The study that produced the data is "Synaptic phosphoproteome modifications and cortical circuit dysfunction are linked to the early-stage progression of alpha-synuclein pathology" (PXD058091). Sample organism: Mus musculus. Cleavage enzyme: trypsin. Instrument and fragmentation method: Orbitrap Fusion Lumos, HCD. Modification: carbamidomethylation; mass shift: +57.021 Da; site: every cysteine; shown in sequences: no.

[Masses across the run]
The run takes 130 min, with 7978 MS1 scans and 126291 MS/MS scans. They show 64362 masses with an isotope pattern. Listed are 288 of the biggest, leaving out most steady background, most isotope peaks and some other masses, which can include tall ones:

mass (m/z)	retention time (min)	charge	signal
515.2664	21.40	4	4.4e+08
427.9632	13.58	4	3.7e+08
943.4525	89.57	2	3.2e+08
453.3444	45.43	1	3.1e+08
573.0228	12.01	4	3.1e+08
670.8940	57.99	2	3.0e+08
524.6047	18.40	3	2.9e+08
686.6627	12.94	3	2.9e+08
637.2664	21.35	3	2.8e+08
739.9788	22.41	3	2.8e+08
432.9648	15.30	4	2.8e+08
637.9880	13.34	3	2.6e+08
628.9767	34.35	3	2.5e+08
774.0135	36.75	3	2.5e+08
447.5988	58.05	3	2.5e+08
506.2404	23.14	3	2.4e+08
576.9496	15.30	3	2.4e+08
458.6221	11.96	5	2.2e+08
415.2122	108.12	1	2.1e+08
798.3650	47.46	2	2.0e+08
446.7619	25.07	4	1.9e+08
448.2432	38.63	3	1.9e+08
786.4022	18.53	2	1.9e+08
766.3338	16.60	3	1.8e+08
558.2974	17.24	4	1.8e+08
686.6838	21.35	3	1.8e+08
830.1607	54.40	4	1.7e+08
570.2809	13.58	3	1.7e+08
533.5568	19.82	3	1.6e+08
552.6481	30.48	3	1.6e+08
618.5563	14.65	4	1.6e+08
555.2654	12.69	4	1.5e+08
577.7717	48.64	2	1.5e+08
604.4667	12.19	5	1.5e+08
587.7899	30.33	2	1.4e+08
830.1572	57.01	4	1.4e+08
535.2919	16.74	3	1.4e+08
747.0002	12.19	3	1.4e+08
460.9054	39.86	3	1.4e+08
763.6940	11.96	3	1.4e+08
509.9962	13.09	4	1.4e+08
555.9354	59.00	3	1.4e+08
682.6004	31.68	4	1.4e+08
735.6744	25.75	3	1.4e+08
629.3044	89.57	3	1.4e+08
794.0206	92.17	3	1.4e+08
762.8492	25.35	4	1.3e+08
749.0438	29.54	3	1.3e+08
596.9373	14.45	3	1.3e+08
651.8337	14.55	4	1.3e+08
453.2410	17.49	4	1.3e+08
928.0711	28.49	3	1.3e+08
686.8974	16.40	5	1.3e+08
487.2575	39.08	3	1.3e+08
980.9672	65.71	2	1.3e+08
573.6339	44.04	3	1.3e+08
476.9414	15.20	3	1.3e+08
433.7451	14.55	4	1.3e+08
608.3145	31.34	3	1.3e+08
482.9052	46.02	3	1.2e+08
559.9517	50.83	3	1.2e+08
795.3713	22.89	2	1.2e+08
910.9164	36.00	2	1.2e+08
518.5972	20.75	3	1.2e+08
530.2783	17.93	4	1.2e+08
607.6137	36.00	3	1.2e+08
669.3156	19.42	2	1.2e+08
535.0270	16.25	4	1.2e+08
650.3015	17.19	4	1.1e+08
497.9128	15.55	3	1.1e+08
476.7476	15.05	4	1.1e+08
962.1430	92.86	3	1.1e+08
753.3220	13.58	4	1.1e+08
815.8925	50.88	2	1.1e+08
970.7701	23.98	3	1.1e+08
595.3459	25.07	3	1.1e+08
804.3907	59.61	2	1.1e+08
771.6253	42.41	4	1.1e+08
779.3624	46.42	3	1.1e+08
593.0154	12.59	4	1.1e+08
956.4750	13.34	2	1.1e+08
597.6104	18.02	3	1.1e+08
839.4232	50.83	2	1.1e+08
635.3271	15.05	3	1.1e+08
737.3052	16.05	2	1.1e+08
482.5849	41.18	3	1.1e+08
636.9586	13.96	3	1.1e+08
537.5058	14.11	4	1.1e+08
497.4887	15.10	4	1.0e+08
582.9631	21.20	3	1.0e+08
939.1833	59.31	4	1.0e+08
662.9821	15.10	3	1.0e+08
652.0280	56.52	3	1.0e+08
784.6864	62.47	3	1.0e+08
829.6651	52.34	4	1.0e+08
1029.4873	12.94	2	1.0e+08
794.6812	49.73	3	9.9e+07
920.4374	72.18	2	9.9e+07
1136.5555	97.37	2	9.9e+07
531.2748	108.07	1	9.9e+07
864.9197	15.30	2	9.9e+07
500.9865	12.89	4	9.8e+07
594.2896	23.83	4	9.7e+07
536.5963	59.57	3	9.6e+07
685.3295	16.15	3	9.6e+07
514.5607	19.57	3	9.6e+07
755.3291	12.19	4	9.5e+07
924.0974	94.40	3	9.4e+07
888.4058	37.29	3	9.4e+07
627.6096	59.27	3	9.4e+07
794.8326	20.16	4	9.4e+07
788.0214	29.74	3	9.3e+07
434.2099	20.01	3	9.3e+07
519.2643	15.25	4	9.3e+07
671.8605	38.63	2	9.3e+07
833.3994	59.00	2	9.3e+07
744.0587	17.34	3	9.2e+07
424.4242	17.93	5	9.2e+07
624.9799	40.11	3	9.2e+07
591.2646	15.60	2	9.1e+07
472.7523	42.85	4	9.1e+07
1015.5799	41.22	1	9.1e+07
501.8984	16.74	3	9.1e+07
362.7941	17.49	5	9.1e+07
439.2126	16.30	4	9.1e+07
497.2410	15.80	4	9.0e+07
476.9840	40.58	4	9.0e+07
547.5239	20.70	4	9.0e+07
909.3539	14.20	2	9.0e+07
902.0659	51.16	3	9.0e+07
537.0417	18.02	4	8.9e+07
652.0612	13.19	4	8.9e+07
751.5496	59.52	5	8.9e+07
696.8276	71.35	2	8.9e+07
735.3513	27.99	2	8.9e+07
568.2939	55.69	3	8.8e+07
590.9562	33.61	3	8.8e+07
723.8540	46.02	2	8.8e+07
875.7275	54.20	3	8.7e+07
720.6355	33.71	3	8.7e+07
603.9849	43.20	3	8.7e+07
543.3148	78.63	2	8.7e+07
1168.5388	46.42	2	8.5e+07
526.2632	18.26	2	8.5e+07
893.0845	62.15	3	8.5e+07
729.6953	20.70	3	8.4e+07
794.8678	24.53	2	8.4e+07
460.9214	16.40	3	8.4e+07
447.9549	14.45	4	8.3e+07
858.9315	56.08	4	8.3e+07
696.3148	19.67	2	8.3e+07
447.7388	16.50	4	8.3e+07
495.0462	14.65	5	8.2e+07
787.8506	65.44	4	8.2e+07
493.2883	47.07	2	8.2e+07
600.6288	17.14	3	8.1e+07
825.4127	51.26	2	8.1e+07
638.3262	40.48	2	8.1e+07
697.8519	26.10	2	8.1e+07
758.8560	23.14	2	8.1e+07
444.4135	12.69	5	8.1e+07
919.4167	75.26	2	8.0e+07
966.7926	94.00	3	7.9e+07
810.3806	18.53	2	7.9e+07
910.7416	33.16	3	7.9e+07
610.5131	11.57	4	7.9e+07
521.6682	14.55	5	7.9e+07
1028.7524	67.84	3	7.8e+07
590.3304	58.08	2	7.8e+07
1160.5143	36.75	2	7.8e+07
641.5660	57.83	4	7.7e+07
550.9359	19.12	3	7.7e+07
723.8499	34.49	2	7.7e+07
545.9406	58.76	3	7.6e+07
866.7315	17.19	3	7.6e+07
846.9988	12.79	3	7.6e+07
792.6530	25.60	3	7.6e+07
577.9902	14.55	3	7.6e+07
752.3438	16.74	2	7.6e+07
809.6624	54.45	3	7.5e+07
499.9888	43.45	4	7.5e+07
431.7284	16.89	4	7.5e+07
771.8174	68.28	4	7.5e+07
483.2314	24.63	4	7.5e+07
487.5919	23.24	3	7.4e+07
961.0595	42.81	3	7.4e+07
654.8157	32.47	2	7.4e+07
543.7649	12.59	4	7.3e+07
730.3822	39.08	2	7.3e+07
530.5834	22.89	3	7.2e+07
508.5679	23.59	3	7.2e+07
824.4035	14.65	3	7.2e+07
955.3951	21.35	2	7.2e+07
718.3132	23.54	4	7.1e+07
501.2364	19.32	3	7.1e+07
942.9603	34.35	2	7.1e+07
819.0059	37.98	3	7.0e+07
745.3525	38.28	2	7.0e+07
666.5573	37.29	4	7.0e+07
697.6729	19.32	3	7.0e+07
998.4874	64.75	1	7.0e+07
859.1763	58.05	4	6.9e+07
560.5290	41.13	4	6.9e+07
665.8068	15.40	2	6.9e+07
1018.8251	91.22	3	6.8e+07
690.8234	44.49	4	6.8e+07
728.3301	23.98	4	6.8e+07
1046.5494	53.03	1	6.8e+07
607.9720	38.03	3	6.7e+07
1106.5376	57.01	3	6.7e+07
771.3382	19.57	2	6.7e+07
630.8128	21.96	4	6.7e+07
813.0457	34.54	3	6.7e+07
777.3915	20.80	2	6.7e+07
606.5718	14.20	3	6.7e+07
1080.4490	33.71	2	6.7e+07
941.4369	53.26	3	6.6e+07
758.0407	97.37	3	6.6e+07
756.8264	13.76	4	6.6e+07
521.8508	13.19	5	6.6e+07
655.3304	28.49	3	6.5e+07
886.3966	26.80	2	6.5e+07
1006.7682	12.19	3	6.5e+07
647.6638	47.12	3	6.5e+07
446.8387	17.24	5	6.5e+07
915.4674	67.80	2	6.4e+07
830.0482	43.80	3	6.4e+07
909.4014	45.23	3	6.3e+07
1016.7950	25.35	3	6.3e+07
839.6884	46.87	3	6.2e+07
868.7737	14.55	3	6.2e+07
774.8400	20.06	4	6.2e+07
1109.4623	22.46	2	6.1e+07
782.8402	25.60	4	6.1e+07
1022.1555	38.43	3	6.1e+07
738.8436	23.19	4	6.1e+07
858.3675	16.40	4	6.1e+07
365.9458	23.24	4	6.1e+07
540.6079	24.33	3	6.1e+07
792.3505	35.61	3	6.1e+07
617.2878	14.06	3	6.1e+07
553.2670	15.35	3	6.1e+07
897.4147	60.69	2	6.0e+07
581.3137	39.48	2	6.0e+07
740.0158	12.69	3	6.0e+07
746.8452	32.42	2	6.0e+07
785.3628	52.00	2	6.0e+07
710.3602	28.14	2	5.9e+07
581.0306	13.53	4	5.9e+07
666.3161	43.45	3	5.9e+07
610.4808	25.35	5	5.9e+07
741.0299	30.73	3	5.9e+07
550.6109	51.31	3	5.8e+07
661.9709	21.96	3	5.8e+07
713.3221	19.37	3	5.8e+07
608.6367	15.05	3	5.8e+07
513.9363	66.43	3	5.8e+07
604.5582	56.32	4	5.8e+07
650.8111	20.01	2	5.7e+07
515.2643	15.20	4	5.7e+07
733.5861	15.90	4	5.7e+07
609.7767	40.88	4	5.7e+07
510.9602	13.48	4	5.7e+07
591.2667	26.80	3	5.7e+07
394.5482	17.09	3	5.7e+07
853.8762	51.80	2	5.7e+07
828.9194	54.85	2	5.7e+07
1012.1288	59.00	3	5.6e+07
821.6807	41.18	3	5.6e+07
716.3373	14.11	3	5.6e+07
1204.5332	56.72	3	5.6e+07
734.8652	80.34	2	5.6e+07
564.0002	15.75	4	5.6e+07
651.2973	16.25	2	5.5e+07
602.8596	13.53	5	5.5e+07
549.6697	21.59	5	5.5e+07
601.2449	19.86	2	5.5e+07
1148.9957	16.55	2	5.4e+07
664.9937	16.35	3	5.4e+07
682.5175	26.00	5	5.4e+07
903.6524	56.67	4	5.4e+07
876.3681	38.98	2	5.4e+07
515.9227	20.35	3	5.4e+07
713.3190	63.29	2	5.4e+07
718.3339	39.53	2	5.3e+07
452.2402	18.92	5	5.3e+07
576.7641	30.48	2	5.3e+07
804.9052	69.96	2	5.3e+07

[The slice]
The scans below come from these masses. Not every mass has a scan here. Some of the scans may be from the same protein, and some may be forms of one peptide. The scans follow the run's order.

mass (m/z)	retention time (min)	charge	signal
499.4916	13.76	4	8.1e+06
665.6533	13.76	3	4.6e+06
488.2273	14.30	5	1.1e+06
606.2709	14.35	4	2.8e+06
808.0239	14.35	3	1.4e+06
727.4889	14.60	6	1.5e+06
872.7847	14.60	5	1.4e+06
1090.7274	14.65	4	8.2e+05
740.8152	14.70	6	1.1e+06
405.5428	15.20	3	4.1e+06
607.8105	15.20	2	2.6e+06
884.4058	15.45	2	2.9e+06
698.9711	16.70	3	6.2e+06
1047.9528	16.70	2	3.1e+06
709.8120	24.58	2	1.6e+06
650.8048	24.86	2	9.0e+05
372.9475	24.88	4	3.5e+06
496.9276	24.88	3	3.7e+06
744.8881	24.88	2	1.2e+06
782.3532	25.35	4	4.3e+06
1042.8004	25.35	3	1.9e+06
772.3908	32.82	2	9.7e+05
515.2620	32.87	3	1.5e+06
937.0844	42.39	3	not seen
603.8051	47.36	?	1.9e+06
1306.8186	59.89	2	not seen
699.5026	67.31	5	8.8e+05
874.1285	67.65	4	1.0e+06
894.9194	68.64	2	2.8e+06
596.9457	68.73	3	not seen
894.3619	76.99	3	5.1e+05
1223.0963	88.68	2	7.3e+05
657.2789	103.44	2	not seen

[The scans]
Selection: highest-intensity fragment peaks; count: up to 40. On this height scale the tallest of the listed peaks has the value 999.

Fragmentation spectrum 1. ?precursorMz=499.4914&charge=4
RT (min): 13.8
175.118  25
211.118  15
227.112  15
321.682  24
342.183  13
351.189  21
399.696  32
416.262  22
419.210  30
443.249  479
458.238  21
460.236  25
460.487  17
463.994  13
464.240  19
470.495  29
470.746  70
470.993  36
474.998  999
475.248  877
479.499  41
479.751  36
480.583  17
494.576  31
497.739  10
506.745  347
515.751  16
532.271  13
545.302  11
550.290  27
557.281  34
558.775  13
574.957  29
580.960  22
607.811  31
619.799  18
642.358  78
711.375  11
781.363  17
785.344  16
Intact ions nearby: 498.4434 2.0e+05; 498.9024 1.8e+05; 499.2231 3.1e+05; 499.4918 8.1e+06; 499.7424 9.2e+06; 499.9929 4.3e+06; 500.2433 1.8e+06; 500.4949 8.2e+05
Best match: ARTES(+79.97)RDVDSRPEIQR, 0.90; else ART(+79.97)ESRDVDSRPEIQR, 0.10
The peaks do not settle the modification site.
Ion assignments (best match):
* 175.118 = y1
* 416.262 = y3
* 545.302 = y4
* 642.358 = y5
* 321.682 = y5++
* 443.249 = y7++
* 550.290 = y9++
* 607.811 = y10++
* 458.238 = b4
* 211.118 = b2-NH3
* 342.183 = b6-H3PO4++
* 399.696 = b7-H3PO4++
* 506.745 = b9-H3PO4++
* 474.998 = p-H3PO4++++
* 475.248 = p-H3PO4++++ 13C

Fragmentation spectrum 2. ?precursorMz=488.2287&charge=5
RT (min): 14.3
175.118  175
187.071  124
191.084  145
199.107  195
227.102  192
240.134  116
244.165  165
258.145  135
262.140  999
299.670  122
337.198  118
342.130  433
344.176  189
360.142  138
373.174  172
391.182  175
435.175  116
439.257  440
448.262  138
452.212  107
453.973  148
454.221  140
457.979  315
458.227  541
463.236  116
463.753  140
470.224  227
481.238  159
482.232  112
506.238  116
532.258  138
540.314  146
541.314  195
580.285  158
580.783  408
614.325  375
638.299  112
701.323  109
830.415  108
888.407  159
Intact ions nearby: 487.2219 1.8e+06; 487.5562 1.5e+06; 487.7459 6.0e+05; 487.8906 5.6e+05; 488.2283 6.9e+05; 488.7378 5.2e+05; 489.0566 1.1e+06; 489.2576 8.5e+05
Best match: ESLSHEEHPHSHPLYGHGVCK, 0.60; else something else, 0.40
Ion assignments:
* 463.236 = y4
* 344.176 = y9+++

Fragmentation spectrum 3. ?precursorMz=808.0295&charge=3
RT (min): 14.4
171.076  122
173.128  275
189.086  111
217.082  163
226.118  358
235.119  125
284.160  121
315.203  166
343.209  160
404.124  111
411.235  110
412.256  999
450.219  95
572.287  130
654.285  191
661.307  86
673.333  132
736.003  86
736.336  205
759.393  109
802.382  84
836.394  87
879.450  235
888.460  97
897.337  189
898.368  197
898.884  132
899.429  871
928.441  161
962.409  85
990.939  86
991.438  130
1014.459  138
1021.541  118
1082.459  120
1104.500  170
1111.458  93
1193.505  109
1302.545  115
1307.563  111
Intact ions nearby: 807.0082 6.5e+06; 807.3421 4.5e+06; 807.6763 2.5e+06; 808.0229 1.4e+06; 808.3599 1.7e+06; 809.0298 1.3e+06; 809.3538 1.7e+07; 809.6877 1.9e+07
Best match: TDPQGKPHCVCQDPETCPPAK, 0.99
Ion assignments:
* 315.203 = y3
* 412.256 = y4
* 572.287 = y5
* 673.333 = y6
* 802.382 = y7
* 899.429 = y8
* 450.219 = y8++
* 1014.459 = y9
* 1302.545 = y11
* 990.939 = y17++
* 736.003 = y19+++
* 217.082 = b2
* 189.086 = a2
* 226.118 = PQ internal
* 235.119 = PH internal
* 404.124 = CQD internal
* 411.235 = PQGK internal
* 736.336 = y19+++ 13C
* 991.438 = y17++ 13C

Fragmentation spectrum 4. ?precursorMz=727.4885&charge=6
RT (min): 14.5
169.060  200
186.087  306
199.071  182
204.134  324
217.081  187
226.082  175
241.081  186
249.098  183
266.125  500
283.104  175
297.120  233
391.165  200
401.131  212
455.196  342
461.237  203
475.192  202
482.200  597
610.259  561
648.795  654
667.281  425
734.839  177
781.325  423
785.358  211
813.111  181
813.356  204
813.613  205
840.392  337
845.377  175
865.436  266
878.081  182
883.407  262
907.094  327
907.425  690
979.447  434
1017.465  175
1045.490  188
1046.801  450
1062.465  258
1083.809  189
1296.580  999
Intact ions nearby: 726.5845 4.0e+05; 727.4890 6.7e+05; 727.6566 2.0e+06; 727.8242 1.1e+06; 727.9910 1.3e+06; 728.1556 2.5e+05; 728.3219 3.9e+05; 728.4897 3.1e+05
Best match: HQSEQGNQGQESDSEAEGEDKAAGSKEHIPHTEQQDQEGK, 0.90
Ion assignments:
* 204.134 = y2
* 461.237 = y4
* 1062.465 = y9
* 1296.580 = y11
* 648.795 = y11++
* 1045.490 = y19++
* 840.392 = y23+++
* 883.407 = y24+++
* 907.094 = y25+++
* 1017.465 = y28+++
* 266.125 = b2
* 482.200 = b4
* 610.259 = b5
* 667.281 = b6
* 781.325 = b7
* 391.165 = b7++
* 455.196 = b8++
* 249.098 = b2-NH3
* 297.120 = b5-NH3++
* 475.192 = b9-NH3++
* 186.087 = QG internal
* 199.071 = SE-H2O internal
* 217.081 = SE internal
* 907.425 = y25+++ 13C

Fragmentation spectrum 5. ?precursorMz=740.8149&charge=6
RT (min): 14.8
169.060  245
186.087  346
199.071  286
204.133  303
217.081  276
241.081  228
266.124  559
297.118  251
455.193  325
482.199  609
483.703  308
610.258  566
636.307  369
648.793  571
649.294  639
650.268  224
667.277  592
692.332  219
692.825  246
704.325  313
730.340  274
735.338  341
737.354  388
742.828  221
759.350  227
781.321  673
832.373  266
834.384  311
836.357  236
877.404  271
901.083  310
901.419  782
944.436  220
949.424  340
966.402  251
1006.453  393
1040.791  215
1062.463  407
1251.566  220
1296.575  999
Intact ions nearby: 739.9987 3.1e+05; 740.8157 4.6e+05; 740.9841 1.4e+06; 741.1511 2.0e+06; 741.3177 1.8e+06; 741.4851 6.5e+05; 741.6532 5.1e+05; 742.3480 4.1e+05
Best match: HQSEQGNQGQESDS(+79.97)EAEGEDKAAGSKEHIPHTEQQDQEGK, 0.30; else HQSEQGNQGQES(+79.97)DSEAEGEDKAAGSKEHIPHTEQQDQEGK, 0.30; else HQSEQGNQGQESDSEAEGEDKAAGS(+79.97)KEHIPHTEQQDQEGK, 0.25
The peaks do not settle the modification site.
Ion assignments (best match):
* 204.133 = y2
* 704.325 = y6
* 832.373 = y7
* 1062.463 = y9
* 1296.575 = y11
* 648.793 = y11++
* 266.124 = b2
* 482.199 = b4
* 610.258 = b5
* 667.277 = b6
* 781.321 = b7
* 455.193 = b8++
* 966.402 = b9
* 483.703 = b9++
* 1251.566 = y23-NH3++
* 297.118 = b5-NH3++
* 186.087 = QG internal
* 199.071 = SE-H2O internal
* 217.081 = SE internal
* 649.294 = y11++ 13C

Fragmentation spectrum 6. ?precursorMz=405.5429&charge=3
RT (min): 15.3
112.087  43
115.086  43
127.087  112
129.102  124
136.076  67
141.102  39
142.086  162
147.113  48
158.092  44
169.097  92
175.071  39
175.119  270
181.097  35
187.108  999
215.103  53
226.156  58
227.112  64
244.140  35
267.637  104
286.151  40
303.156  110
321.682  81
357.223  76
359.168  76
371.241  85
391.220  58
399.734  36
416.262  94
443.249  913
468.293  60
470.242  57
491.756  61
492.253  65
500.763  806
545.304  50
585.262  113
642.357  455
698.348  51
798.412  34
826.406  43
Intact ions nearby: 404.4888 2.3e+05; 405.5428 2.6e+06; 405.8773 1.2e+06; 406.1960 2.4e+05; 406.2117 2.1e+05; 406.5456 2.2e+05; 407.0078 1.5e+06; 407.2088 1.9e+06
Relative to scan 1, this peptide measures about 780.33 Da lighter. Recurring here: scan 1's y1, y3, y4, y5, y5++ and y7++.
Best match: DVDSRPEIQR, 0.99
Ion assignments:
* 175.119 = y1
* 416.262 = y3
* 545.304 = y4
* 642.357 = y5
* 321.682 = y5++
* 399.734 = y6++
* 443.249 = y7++
* 500.763 = y8++
* 215.103 = b2
* 158.092 = y1-NH3
* 286.151 = y2-NH3
* 391.220 = y6-NH3++
* 491.756 = y8-H2O++
* 492.253 = y8-NH3++
* 187.108 = a2
* 244.140 = SR internal
* 359.168 = DSR internal
* 112.087 = imm. R-NH3

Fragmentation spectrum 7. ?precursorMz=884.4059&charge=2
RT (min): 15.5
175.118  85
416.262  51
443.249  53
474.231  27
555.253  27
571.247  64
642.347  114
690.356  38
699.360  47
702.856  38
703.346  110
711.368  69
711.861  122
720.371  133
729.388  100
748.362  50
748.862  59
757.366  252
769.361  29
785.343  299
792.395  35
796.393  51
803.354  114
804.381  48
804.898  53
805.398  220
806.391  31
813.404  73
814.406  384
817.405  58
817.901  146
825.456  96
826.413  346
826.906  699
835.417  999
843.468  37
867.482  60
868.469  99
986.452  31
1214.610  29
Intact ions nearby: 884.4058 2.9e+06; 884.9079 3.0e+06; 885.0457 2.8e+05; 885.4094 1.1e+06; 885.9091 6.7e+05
Against scan 1, the neutral mass is about 227.14 Da lighter. Shared peaks include that scan's y1, y3 and y7++.
Best match: TES(+79.97)RDVDSRPEIQR, 0.90; else TESRDVDS(+79.97)RPEIQR, 0.05
The peaks do not settle the modification site.
Ion assignments (best match):
* 175.118 = y1
* 416.262 = y3
* 443.249 = y7++
* 1214.610 = y10
* 769.361 = y12++
* 867.482 = y7-H2O
* 868.469 = y7-NH3
* 720.371 = y12-H3PO4++
* 571.247 = b5-H3PO4
* 785.343 = b7-H3PO4
* 748.362 = b13-H3PO4++
* 835.417 = p-H3PO4++
* 748.862 = b13-H3PO4++ 13C

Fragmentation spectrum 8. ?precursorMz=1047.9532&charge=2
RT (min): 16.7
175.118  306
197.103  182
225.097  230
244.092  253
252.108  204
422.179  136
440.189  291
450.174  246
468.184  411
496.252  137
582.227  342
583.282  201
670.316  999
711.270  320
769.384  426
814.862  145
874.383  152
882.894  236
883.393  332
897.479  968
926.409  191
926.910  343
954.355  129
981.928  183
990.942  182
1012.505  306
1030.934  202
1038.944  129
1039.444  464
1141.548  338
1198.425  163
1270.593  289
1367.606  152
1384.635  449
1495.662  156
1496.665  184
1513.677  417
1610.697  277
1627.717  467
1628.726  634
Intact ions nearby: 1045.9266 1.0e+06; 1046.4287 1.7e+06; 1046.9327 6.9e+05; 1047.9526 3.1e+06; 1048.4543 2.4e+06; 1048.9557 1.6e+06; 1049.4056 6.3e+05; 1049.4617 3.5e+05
Best match: DQSHNENEEDKVSSSSFR, 0.99
Ion assignments:
* 175.118 = y1
* 496.252 = y4
* 583.282 = y5
* 670.316 = y6
* 769.384 = y7
* 897.479 = y8
* 1012.505 = y9
* 1141.548 = y10
* 1270.593 = y11
* 1384.635 = y12
* 1513.677 = y13
* 1627.717 = y14
* 882.894 = y15++
* 926.409 = y16++
* 244.092 = b2
* 468.184 = b4
* 582.227 = b5
* 711.270 = b6
* 954.355 = b8
* 1198.425 = b10
* 1367.606 = y12-NH3
* 1495.662 = y13-H2O
* 1610.697 = y14-NH3
* 874.383 = y15-NH3++
* 981.928 = y17-NH3++
* 450.174 = b4-H2O
* 440.189 = a4
* 1038.944 = p-H2O++
* 1039.444 = p-NH3++
* 197.103 = SH-CO internal
* 225.097 = SH internal
* 252.108 = HN internal
* 883.393 = y15++ 13C
* 926.910 = y16++ 13C
* 1496.665 = y13-H2O 13C
* 1628.726 = y14 13C

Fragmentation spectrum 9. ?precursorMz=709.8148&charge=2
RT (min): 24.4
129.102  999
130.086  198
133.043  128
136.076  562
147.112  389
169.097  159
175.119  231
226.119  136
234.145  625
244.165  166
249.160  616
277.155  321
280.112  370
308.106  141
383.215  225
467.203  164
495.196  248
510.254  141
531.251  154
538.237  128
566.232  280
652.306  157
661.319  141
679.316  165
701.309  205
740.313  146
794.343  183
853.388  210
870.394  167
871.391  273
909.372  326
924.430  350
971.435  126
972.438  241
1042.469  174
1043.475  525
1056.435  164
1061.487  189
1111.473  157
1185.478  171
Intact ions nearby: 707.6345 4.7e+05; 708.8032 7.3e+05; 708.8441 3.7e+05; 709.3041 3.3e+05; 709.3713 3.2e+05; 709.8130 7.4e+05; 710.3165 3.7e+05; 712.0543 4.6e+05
Best match: N(+0.98)GGQHAIDDFESK, 0.98
Ion assignments:
* 147.112 = y1
* 234.145 = y2
* 510.254 = y4
* 740.313 = y6
* 853.388 = y7
* 924.430 = y8
* 1061.487 = y9
* 531.251 = y9++
* 652.306 = y12++
* 495.196 = b5
* 566.232 = b6
* 679.316 = b7
* 794.343 = b8
* 909.372 = b9
* 1056.435 = b10
* 1185.478 = b11
* 129.102 = y1-H2O
* 130.086 = y1-NH3
* 1043.475 = y9-H2O
* 467.203 = a5
* 538.237 = a6
* 701.309 = p-NH3++

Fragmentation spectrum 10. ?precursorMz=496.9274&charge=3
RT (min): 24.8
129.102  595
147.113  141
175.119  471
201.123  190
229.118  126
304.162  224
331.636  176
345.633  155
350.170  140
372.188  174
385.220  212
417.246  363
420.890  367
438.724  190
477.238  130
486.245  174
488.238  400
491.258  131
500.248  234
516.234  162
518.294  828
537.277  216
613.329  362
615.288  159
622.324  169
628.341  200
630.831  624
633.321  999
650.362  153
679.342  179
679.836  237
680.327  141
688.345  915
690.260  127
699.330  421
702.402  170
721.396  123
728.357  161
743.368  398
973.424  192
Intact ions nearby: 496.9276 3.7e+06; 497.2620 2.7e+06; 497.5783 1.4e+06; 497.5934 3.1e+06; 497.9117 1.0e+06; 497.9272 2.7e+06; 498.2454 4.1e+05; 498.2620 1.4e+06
Best match: LDLRDDKDTIER, 0.99
Ion assignments:
* 175.119 = y1
* 304.162 = y2
* 417.246 = y3
* 518.294 = y4
* 633.321 = y5
* 438.724 = y7++
* 630.831 = y10++
* 420.890 = y10+++
* 688.345 = y11++
* 229.118 = b2
* 613.329 = b5
* 728.357 = b6
* 486.245 = b8++
* 622.324 = y10-NH3++
* 679.342 = y11-H2O++
* 679.836 = y11-NH3++
* 477.238 = b8-H2O++
* 201.123 = a2
* 385.220 = DLR internal
* 500.248 = DLRD internal

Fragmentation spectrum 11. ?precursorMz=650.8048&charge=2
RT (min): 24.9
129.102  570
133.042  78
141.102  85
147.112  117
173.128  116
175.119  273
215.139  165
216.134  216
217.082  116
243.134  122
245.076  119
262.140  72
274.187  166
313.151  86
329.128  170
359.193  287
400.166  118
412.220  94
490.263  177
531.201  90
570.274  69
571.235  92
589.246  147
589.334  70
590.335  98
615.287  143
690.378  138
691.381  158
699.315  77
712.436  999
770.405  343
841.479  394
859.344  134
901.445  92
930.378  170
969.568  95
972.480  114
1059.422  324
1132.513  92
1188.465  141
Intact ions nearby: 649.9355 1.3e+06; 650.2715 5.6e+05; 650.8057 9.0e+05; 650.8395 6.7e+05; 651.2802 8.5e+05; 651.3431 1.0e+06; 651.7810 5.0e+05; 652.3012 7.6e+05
Best match: APCAMPSQVPDK, 0.99
Ion assignments:
* 147.112 = y1
* 262.140 = y2
* 359.193 = y3
* 770.405 = y7
* 901.445 = y8
* 972.480 = y9
* 1132.513 = y10
* 615.287 = y11++
* 329.128 = b3
* 400.166 = b4
* 531.201 = b5
* 129.102 = y1-H2O
* 141.102 = a2
* 313.151 = PSQ internal
* 412.220 = PSQV internal
* 133.042 = imm. C(cam)

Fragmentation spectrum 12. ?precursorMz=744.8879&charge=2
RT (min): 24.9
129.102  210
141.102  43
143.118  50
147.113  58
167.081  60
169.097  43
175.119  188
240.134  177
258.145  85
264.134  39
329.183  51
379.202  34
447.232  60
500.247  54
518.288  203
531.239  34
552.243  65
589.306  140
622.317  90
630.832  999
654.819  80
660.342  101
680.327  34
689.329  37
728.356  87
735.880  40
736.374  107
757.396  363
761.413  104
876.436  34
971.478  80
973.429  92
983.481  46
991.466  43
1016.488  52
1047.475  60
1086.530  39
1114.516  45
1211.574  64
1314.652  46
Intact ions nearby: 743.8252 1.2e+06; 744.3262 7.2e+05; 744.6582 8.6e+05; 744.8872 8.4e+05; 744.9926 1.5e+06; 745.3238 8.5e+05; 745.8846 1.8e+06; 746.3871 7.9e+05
The same neutral mass as scan 10, at another charge and at about the same time. The peaks in common include that scan's b6, y1, y4 and y10++.
Best match: LDLRDDKDTIER, 0.99
Ion assignments:
* 175.119 = y1
* 518.288 = y4
* 761.413 = y6
* 876.436 = y7
* 991.466 = y8
* 630.832 = y10++
* 728.356 = b6
* 971.478 = b8
* 1314.652 = b11
* 622.317 = y10-NH3++
* 735.880 = p-H2O++
* 736.374 = p-NH3++
* 500.247 = DLRD internal

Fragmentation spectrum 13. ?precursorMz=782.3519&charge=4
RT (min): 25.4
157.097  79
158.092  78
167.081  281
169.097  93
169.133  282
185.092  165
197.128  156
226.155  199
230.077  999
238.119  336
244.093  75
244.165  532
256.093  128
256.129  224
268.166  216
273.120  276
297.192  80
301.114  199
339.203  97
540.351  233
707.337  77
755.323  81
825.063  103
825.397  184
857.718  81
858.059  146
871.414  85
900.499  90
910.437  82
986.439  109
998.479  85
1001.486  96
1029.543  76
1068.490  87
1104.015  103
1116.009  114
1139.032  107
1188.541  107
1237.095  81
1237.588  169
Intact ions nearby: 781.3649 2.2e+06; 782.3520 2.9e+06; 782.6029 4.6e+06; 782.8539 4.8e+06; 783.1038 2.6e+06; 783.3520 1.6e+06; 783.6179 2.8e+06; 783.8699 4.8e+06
Best match: GGDAPSAPVAADDSSKN(+0.98)GCQLEGPHS(+79.97)PAKPK, 0.85; else something else, 0.15
Ion assignments:
* 244.165 = y2
* 540.351 = y5
* 998.479 = y9
* 857.718 = y24+++
* 230.077 = b3
* 301.114 = b4
* 226.155 = y2-H2O
* 900.499 = y9-H3PO4
* 1029.543 = y10-H3PO4
* 1139.032 = y22-H3PO4++
* 1237.095 = y24-H3PO4++
* 273.120 = a4
* 238.119 = APS-H2O internal
* 244.093 = GDA internal
* 256.129 = APS internal
* 268.166 = APV internal
* 297.192 = PAK internal
* 339.203 = APVA internal
* 858.059 = y24+++ 13C
* 1237.588 = y24-H3PO4++ 13C

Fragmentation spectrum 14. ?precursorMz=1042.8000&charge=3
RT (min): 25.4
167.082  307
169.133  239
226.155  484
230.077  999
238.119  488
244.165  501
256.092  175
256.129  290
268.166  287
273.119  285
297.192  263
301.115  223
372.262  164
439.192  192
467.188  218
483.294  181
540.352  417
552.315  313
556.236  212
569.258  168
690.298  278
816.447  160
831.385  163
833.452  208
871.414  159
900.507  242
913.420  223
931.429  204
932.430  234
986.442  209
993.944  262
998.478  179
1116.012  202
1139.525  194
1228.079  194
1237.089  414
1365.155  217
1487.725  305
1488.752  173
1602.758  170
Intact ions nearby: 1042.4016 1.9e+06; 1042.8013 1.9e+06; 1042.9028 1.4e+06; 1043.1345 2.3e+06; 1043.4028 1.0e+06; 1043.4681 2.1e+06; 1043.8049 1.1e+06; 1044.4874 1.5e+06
The same neutral mass as scan 13, in a different charge state and at about the same time. The peaks in common include scan 13's b3, b4, y2, y5 and y9.
Best match: GGDAPSAPVAADDSSKN(+0.98)GCQLEGPHS(+79.97)PAKPK, 0.85; else something else, 0.15
Ion assignments:
* 244.165 = y2
* 372.262 = y3
* 540.352 = y5
* 998.478 = y9
* 230.077 = b3
* 301.115 = b4
* 556.236 = b7
* 226.155 = y2-H2O
* 900.507 = y9-H3PO4
* 1487.725 = y14-H3PO4
* 1602.758 = y15-H3PO4
* 1237.089 = y24-H3PO4++
* 467.188 = b6-H2O
* 273.119 = a4
* 238.119 = APS-H2O internal
* 256.129 = APS internal
* 268.166 = APV internal
* 297.192 = PAK internal
* 569.258 = PVAADD internal

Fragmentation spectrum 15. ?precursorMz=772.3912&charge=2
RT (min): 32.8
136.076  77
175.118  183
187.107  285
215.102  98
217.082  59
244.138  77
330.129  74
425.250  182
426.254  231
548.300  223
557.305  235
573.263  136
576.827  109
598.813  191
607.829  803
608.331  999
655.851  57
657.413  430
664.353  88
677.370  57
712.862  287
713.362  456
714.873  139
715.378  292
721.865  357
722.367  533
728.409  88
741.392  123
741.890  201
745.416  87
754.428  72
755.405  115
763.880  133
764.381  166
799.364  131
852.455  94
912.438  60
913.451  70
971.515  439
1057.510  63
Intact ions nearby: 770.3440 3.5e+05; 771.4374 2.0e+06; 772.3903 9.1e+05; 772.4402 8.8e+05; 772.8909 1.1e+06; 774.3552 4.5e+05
Compared with scan 6, the neutral mass is about 329.16 Da heavier. The peaks in common include that scan's b2. Shifted by that mass, divided by the ion's charge: that scan's y3 to 745.416 (y6 here), y5 to 971.515 (y8 here), y7++ to 607.829 (y10++ here).
Best match: DVDSRPEIQRLDT, 0.99
Ion assignments:
* 745.416 = y6
* 971.515 = y8
* 607.829 = y10++
* 714.873 = y12++
* 215.102 = b2
* 330.129 = b3
* 573.263 = b5
* 799.364 = b7
* 912.438 = b8
* 598.813 = b10++
* 712.862 = b12++
* 217.082 = y2-H2O
* 187.107 = a2
* 763.880 = p-NH3++
* 608.331 = y10++ 13C
* 713.362 = b12++ 13C
* 764.381 = p-NH3++ 13C

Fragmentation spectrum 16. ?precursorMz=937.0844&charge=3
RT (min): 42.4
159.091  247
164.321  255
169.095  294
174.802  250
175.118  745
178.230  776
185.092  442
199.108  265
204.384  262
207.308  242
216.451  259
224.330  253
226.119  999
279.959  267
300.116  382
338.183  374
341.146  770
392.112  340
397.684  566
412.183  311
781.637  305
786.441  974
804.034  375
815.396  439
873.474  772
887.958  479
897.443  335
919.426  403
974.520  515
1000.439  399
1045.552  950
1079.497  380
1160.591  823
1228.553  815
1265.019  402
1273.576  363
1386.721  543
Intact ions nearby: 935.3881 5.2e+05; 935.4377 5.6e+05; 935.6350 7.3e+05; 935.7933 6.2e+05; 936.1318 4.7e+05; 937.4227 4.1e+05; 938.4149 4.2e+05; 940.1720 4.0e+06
Best match: SLHEMS(+79.97)PSDSSPSPQDATSPQLATTR isolated at M+2, 0.45; else SLHEMSPSDSS(+79.97)PSPQDATSPQLATTR isolated at M+2, 0.15; else SLHEMSPSDSSPS(+79.97)PQDATSPQLATTR isolated at M+2, 0.15; else SLHEMSPS(+79.97)DSSPSPQDATSPQLATTR isolated at M+2, 0.05; else something else, 0.20
The peaks do not settle the modification site.
Ion assignments (best match):
* 175.118 = y1
* 786.441 = y7
* 873.474 = y8
* 974.520 = y9
* 1045.552 = y10
* 1160.591 = y11
* 338.183 = b3
* 300.116 = PSD internal
* 341.146 = PQD internal
* 412.183 = PQDA internal

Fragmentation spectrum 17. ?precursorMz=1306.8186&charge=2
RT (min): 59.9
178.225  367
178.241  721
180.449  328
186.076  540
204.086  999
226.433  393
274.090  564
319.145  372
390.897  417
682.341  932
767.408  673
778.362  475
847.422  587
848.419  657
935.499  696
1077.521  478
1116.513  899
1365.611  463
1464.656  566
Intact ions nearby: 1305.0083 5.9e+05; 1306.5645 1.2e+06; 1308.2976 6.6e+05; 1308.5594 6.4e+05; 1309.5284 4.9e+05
Best match: no reliable match

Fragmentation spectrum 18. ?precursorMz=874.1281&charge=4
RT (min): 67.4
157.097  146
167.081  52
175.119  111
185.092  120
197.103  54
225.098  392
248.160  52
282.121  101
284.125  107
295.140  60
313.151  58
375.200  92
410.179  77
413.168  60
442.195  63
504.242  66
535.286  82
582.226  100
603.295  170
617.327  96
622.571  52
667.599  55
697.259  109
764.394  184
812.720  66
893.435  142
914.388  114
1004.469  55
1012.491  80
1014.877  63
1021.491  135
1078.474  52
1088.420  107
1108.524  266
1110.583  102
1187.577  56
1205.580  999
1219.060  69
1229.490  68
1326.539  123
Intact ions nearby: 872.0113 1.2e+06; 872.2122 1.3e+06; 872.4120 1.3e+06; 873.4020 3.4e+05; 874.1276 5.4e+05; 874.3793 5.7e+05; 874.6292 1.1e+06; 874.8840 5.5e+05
Best match: SHGGAGDN(+0.98)GGGDDSKHGAGDDYFIPSQEFLEAER, 0.90
Ion assignments:
* 175.119 = y1
* 375.200 = y3
* 504.242 = y4
* 617.327 = y5
* 764.394 = y6
* 893.435 = y7
* 1021.491 = y8
* 1108.524 = y9
* 1205.580 = y10
* 603.295 = y10++
* 225.098 = b2
* 282.121 = b3
* 410.179 = b5
* 582.226 = b7
* 697.259 = b8
* 622.571 = b21+++
* 1014.877 = b22++
* 1088.420 = b23++
* 1004.469 = y8-NH3
* 1187.577 = y10-H2O
* 197.103 = a2
* 157.097 = PS-CO internal
* 167.081 = PS-H2O internal
* 185.092 = PS internal
* 295.140 = PSQ-H2O internal
* 313.151 = PSQ internal
* 442.195 = PSQE internal

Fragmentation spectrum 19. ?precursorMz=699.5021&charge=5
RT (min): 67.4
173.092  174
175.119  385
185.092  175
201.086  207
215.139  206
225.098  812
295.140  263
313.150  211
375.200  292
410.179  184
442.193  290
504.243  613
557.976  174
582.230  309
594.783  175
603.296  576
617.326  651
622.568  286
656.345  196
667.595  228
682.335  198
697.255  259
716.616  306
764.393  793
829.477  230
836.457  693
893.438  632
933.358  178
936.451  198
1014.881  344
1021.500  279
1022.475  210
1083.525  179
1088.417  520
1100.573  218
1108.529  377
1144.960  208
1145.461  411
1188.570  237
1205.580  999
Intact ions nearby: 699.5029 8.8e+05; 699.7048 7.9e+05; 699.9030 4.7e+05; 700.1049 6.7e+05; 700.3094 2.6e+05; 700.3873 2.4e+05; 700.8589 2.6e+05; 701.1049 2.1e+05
The same neutral mass as scan 18, at another charge and at about the same time. Recurring here: that scan's y4, y5, y6, y7, y8, y9, y10 and y10++.
Best match: SHGGAGDN(+0.98)GGGDDSKHGAGDDYFIPSQEFLEAER, 0.95
Ion assignments:
* 175.119 = y1
* 375.200 = y3
* 504.243 = y4
* 617.326 = y5
* 764.393 = y6
* 893.438 = y7
* 1021.500 = y8
* 1108.529 = y9
* 1205.580 = y10
* 603.296 = y10++
* 1022.475 = y18++
* 225.098 = b2
* 410.179 = b5
* 582.230 = b7
* 697.255 = b8
* 933.358 = b21++
* 622.568 = b21+++
* 1014.881 = b22++
* 1088.417 = b23++
* 1144.960 = b24++
* 1188.570 = y10-NH3
* 594.783 = y10-NH3++
* 173.092 = EA-CO internal
* 185.092 = PS internal
* 201.086 = EA internal
* 295.140 = PSQ-H2O internal
* 313.150 = PSQ internal
* 442.193 = PSQE internal
* 1145.461 = b24++ 13C

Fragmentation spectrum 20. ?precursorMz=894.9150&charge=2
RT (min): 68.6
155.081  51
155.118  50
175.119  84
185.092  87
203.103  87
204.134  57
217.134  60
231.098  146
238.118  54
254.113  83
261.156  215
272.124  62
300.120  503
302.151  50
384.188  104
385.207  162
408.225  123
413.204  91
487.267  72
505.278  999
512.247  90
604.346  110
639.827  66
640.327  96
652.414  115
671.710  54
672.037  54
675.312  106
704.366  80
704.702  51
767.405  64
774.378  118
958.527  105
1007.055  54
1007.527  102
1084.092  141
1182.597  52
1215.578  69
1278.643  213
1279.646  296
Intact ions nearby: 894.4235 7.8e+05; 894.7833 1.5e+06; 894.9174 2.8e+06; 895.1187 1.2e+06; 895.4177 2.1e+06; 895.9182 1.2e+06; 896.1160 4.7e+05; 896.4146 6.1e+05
Best match: TES(+79.97)LPSAQQYVPFGGK, 0.98
Ion assignments:
* 204.134 = y2
* 261.156 = y3
* 408.225 = y4
* 505.278 = y5
* 604.346 = y6
* 767.405 = y7
* 1278.643 = y12
* 639.827 = y12++
* 231.098 = b2
* 300.120 = b3-H3PO4
* 413.204 = b4-H3PO4
* 203.103 = a2
* 185.092 = PS internal
* 302.151 = PFG internal
* 384.188 = PSAQ internal
* 512.247 = PSAQQ internal
* 675.312 = PSAQQY internal
* 640.327 = y12++ 13C
* 1279.646 = y12 13C

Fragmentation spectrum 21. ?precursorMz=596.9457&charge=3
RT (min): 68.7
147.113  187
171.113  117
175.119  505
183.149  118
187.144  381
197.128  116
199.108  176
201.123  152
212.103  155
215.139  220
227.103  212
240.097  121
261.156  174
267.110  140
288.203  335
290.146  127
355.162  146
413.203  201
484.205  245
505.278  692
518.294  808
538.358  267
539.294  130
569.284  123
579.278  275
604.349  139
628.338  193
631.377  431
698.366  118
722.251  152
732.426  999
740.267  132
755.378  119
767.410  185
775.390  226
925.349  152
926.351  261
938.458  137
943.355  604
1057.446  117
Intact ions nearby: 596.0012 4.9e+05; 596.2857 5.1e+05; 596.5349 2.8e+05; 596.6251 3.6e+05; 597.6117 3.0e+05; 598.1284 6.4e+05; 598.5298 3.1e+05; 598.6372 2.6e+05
Best match: T(+79.97)ESLPSAQQYVPFGGK, 0.50; else TES(+79.97)LPSAQQYVPFGGK, 0.30; else TESLPS(+79.97)AQQYVPFGGK, 0.10
The peaks do not settle the modification site.
Ion assignments (best match):
* 147.113 = y1
* 261.156 = y3
* 505.278 = y5
* 604.349 = y6
* 767.410 = y7
* 413.203 = b4-H3PO4
Probable co-eluting peptide: EANHDGDFGITLTELR (3+), giving y1 175.119, y2 288.203, y4 518.294, y5 631.377, y6 732.426, b9 943.355

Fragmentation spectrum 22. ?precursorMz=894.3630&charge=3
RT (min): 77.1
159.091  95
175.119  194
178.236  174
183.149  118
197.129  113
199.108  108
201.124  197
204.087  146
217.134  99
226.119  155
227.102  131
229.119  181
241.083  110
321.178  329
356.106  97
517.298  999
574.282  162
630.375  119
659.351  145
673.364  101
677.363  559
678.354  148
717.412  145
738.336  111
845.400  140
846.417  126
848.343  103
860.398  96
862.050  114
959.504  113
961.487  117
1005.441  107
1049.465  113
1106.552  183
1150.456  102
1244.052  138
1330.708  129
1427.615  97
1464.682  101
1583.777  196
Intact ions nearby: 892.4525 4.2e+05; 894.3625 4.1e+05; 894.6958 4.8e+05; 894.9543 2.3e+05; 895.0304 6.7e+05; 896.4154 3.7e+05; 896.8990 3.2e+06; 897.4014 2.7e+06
Best match: VEEEDTGDPFGFDS(+79.97)DDESLPVSSK, 0.75; else VEEEDT(+79.97)GDPFGFDSDDESLPVSSK, 0.10
The peaks do not settle the modification site.
Ion assignments (best match):
* 321.178 = y3
* 517.298 = y5
* 630.375 = y6
* 717.412 = y7
* 961.487 = y9
* 229.119 = b2
* 201.124 = a2

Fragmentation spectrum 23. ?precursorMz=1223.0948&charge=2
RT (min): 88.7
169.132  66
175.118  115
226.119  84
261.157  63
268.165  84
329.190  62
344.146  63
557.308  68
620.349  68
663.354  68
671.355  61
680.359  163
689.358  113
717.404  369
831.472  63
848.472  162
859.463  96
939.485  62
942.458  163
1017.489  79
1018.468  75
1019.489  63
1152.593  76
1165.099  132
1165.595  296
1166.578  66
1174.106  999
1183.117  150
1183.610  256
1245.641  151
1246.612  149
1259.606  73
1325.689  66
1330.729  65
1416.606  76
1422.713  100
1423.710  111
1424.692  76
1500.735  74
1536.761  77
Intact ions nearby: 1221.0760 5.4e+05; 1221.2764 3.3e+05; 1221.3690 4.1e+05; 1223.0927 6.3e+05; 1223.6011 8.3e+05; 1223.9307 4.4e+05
Best match: RGIEFPMADLDALS(+79.97)PIHTPQR isolated at M+1, 0.45; else PLRGGYNPLTGEGGGTCSWRPGR, 0.20; else something else, 0.35
Another sequence also explains some of the peaks.
Ion assignments (best match):
* 175.118 = y1
* 848.472 = y7
* 1017.489 = b9

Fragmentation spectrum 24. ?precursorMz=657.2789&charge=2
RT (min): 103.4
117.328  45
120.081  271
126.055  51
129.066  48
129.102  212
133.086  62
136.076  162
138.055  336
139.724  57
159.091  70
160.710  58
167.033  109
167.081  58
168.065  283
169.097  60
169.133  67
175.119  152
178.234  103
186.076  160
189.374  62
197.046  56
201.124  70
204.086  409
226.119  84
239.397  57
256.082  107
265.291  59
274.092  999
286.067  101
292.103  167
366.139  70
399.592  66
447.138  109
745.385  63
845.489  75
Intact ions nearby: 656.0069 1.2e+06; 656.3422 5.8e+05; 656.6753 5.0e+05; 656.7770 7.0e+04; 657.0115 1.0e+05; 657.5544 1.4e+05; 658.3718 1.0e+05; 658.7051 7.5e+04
Best match: unidentified

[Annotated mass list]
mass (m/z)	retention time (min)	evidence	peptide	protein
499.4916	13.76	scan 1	ARTES(+79.97)RDVDSRPEIQR (site uncertain)	Cmtm4
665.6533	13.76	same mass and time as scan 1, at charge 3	ARTES(+79.97)RDVDSRPEIQR (site uncertain)	Cmtm4
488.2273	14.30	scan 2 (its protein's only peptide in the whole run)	ESLSHEEHPHSHPLYGHGVCK (uncertain)	Foxp1, if the peptide is right (rests on one peptide)
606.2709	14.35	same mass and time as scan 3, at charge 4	TDPQGKPHCVCQDPETCPPAK	Sparcl1
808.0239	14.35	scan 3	TDPQGKPHCVCQDPETCPPAK	Sparcl1
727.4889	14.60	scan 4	HQSEQGNQGQESDSEAEGEDKAAGSKEHIPHTEQQDQEGK	Sparcl1
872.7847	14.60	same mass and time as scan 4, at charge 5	HQSEQGNQGQESDSEAEGEDKAAGSKEHIPHTEQQDQEGK	Sparcl1
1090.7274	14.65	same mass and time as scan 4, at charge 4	HQSEQGNQGQESDSEAEGEDKAAGSKEHIPHTEQQDQEGK	Sparcl1
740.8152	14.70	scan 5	HQSEQGNQGQESDS(+79.97)EAEGEDKAAGSKEHIPHTEQQDQEGK (site uncertain)	Sparcl1
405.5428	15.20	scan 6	DVDSRPEIQR	Cmtm4
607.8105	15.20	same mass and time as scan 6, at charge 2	DVDSRPEIQR	Cmtm4
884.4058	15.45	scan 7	TES(+79.97)RDVDSRPEIQR (site uncertain)	Cmtm4
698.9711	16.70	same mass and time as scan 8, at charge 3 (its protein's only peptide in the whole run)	DQSHNENEEDKVSSSSFR	Coasy (rests on one peptide)
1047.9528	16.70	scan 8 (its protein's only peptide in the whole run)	DQSHNENEEDKVSSSSFR	Coasy (rests on one peptide)
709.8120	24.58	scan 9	N(+0.98)GGQHAIDDFESK	Wipf3
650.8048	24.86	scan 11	APCAMPSQVPDK	Astn1
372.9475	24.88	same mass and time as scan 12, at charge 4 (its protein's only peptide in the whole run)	LDLRDDKDTIER	Rac3 (rests on one peptide)
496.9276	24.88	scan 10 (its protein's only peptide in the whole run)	LDLRDDKDTIER	Rac3 (rests on one peptide)
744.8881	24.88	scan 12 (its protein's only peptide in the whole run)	LDLRDDKDTIER	Rac3 (rests on one peptide)
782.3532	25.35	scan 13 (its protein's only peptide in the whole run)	GGDAPSAPVAADDSSKN(+0.98)GCQLEGPHS(+79.97)PAKPK	Tspyl4 (rests on one peptide)
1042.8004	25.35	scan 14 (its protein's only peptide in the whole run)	GGDAPSAPVAADDSSKN(+0.98)GCQLEGPHS(+79.97)PAKPK	Tspyl4 (rests on one peptide)
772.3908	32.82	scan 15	DVDSRPEIQRLDT	Cmtm4
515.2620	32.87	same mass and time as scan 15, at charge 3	DVDSRPEIQRLDT	Cmtm4
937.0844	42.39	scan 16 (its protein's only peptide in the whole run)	SLHEMS(+79.97)PSDSSPSPQDATSPQLATTR isolated at M+2 (only a guess)	Tiam1, if the peptide is right (rests on one peptide)
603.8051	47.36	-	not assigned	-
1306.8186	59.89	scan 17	not assigned	-
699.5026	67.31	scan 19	SHGGAGDN(+0.98)GGGDDSKHGAGDDYFIPSQEFLEAER	Sparcl1
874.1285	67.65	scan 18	SHGGAGDN(+0.98)GGGDDSKHGAGDDYFIPSQEFLEAER	Sparcl1
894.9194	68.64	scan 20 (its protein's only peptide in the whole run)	TES(+79.97)LPSAQQYVPFGGK	Tiam1 (rests on one peptide)
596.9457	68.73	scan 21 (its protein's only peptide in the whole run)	T(+79.97)ESLPSAQQYVPFGGK (site uncertain)	Tiam1 (rests on one peptide)
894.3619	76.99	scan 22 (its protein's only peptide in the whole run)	VEEEDTGDPFGFDS(+79.97)DDESLPVSSK (site uncertain)	Wapl (rests on one peptide)
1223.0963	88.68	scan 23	RGIEFPMADLDALS(+79.97)PIHTPQR isolated at M+1 (only a guess)	Tom1l2, if the peptide is right
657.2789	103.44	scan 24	not assigned	-

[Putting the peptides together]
- Scans 1, 6, 7 and 15: 4 peptides of CKLF-like MARVEL transmembrane domain-containing protein 4 (Cmtm4, Q8CJ61). These scans cover residues 190-208 of its 208 residues.
- Scans 3, 4, 5, 18 and 19: 3 peptides of SPARC-like protein 1 (Sparcl1, P70663). These scans cover residues 259-298, 328-361 and 432-452 of its 650 residues.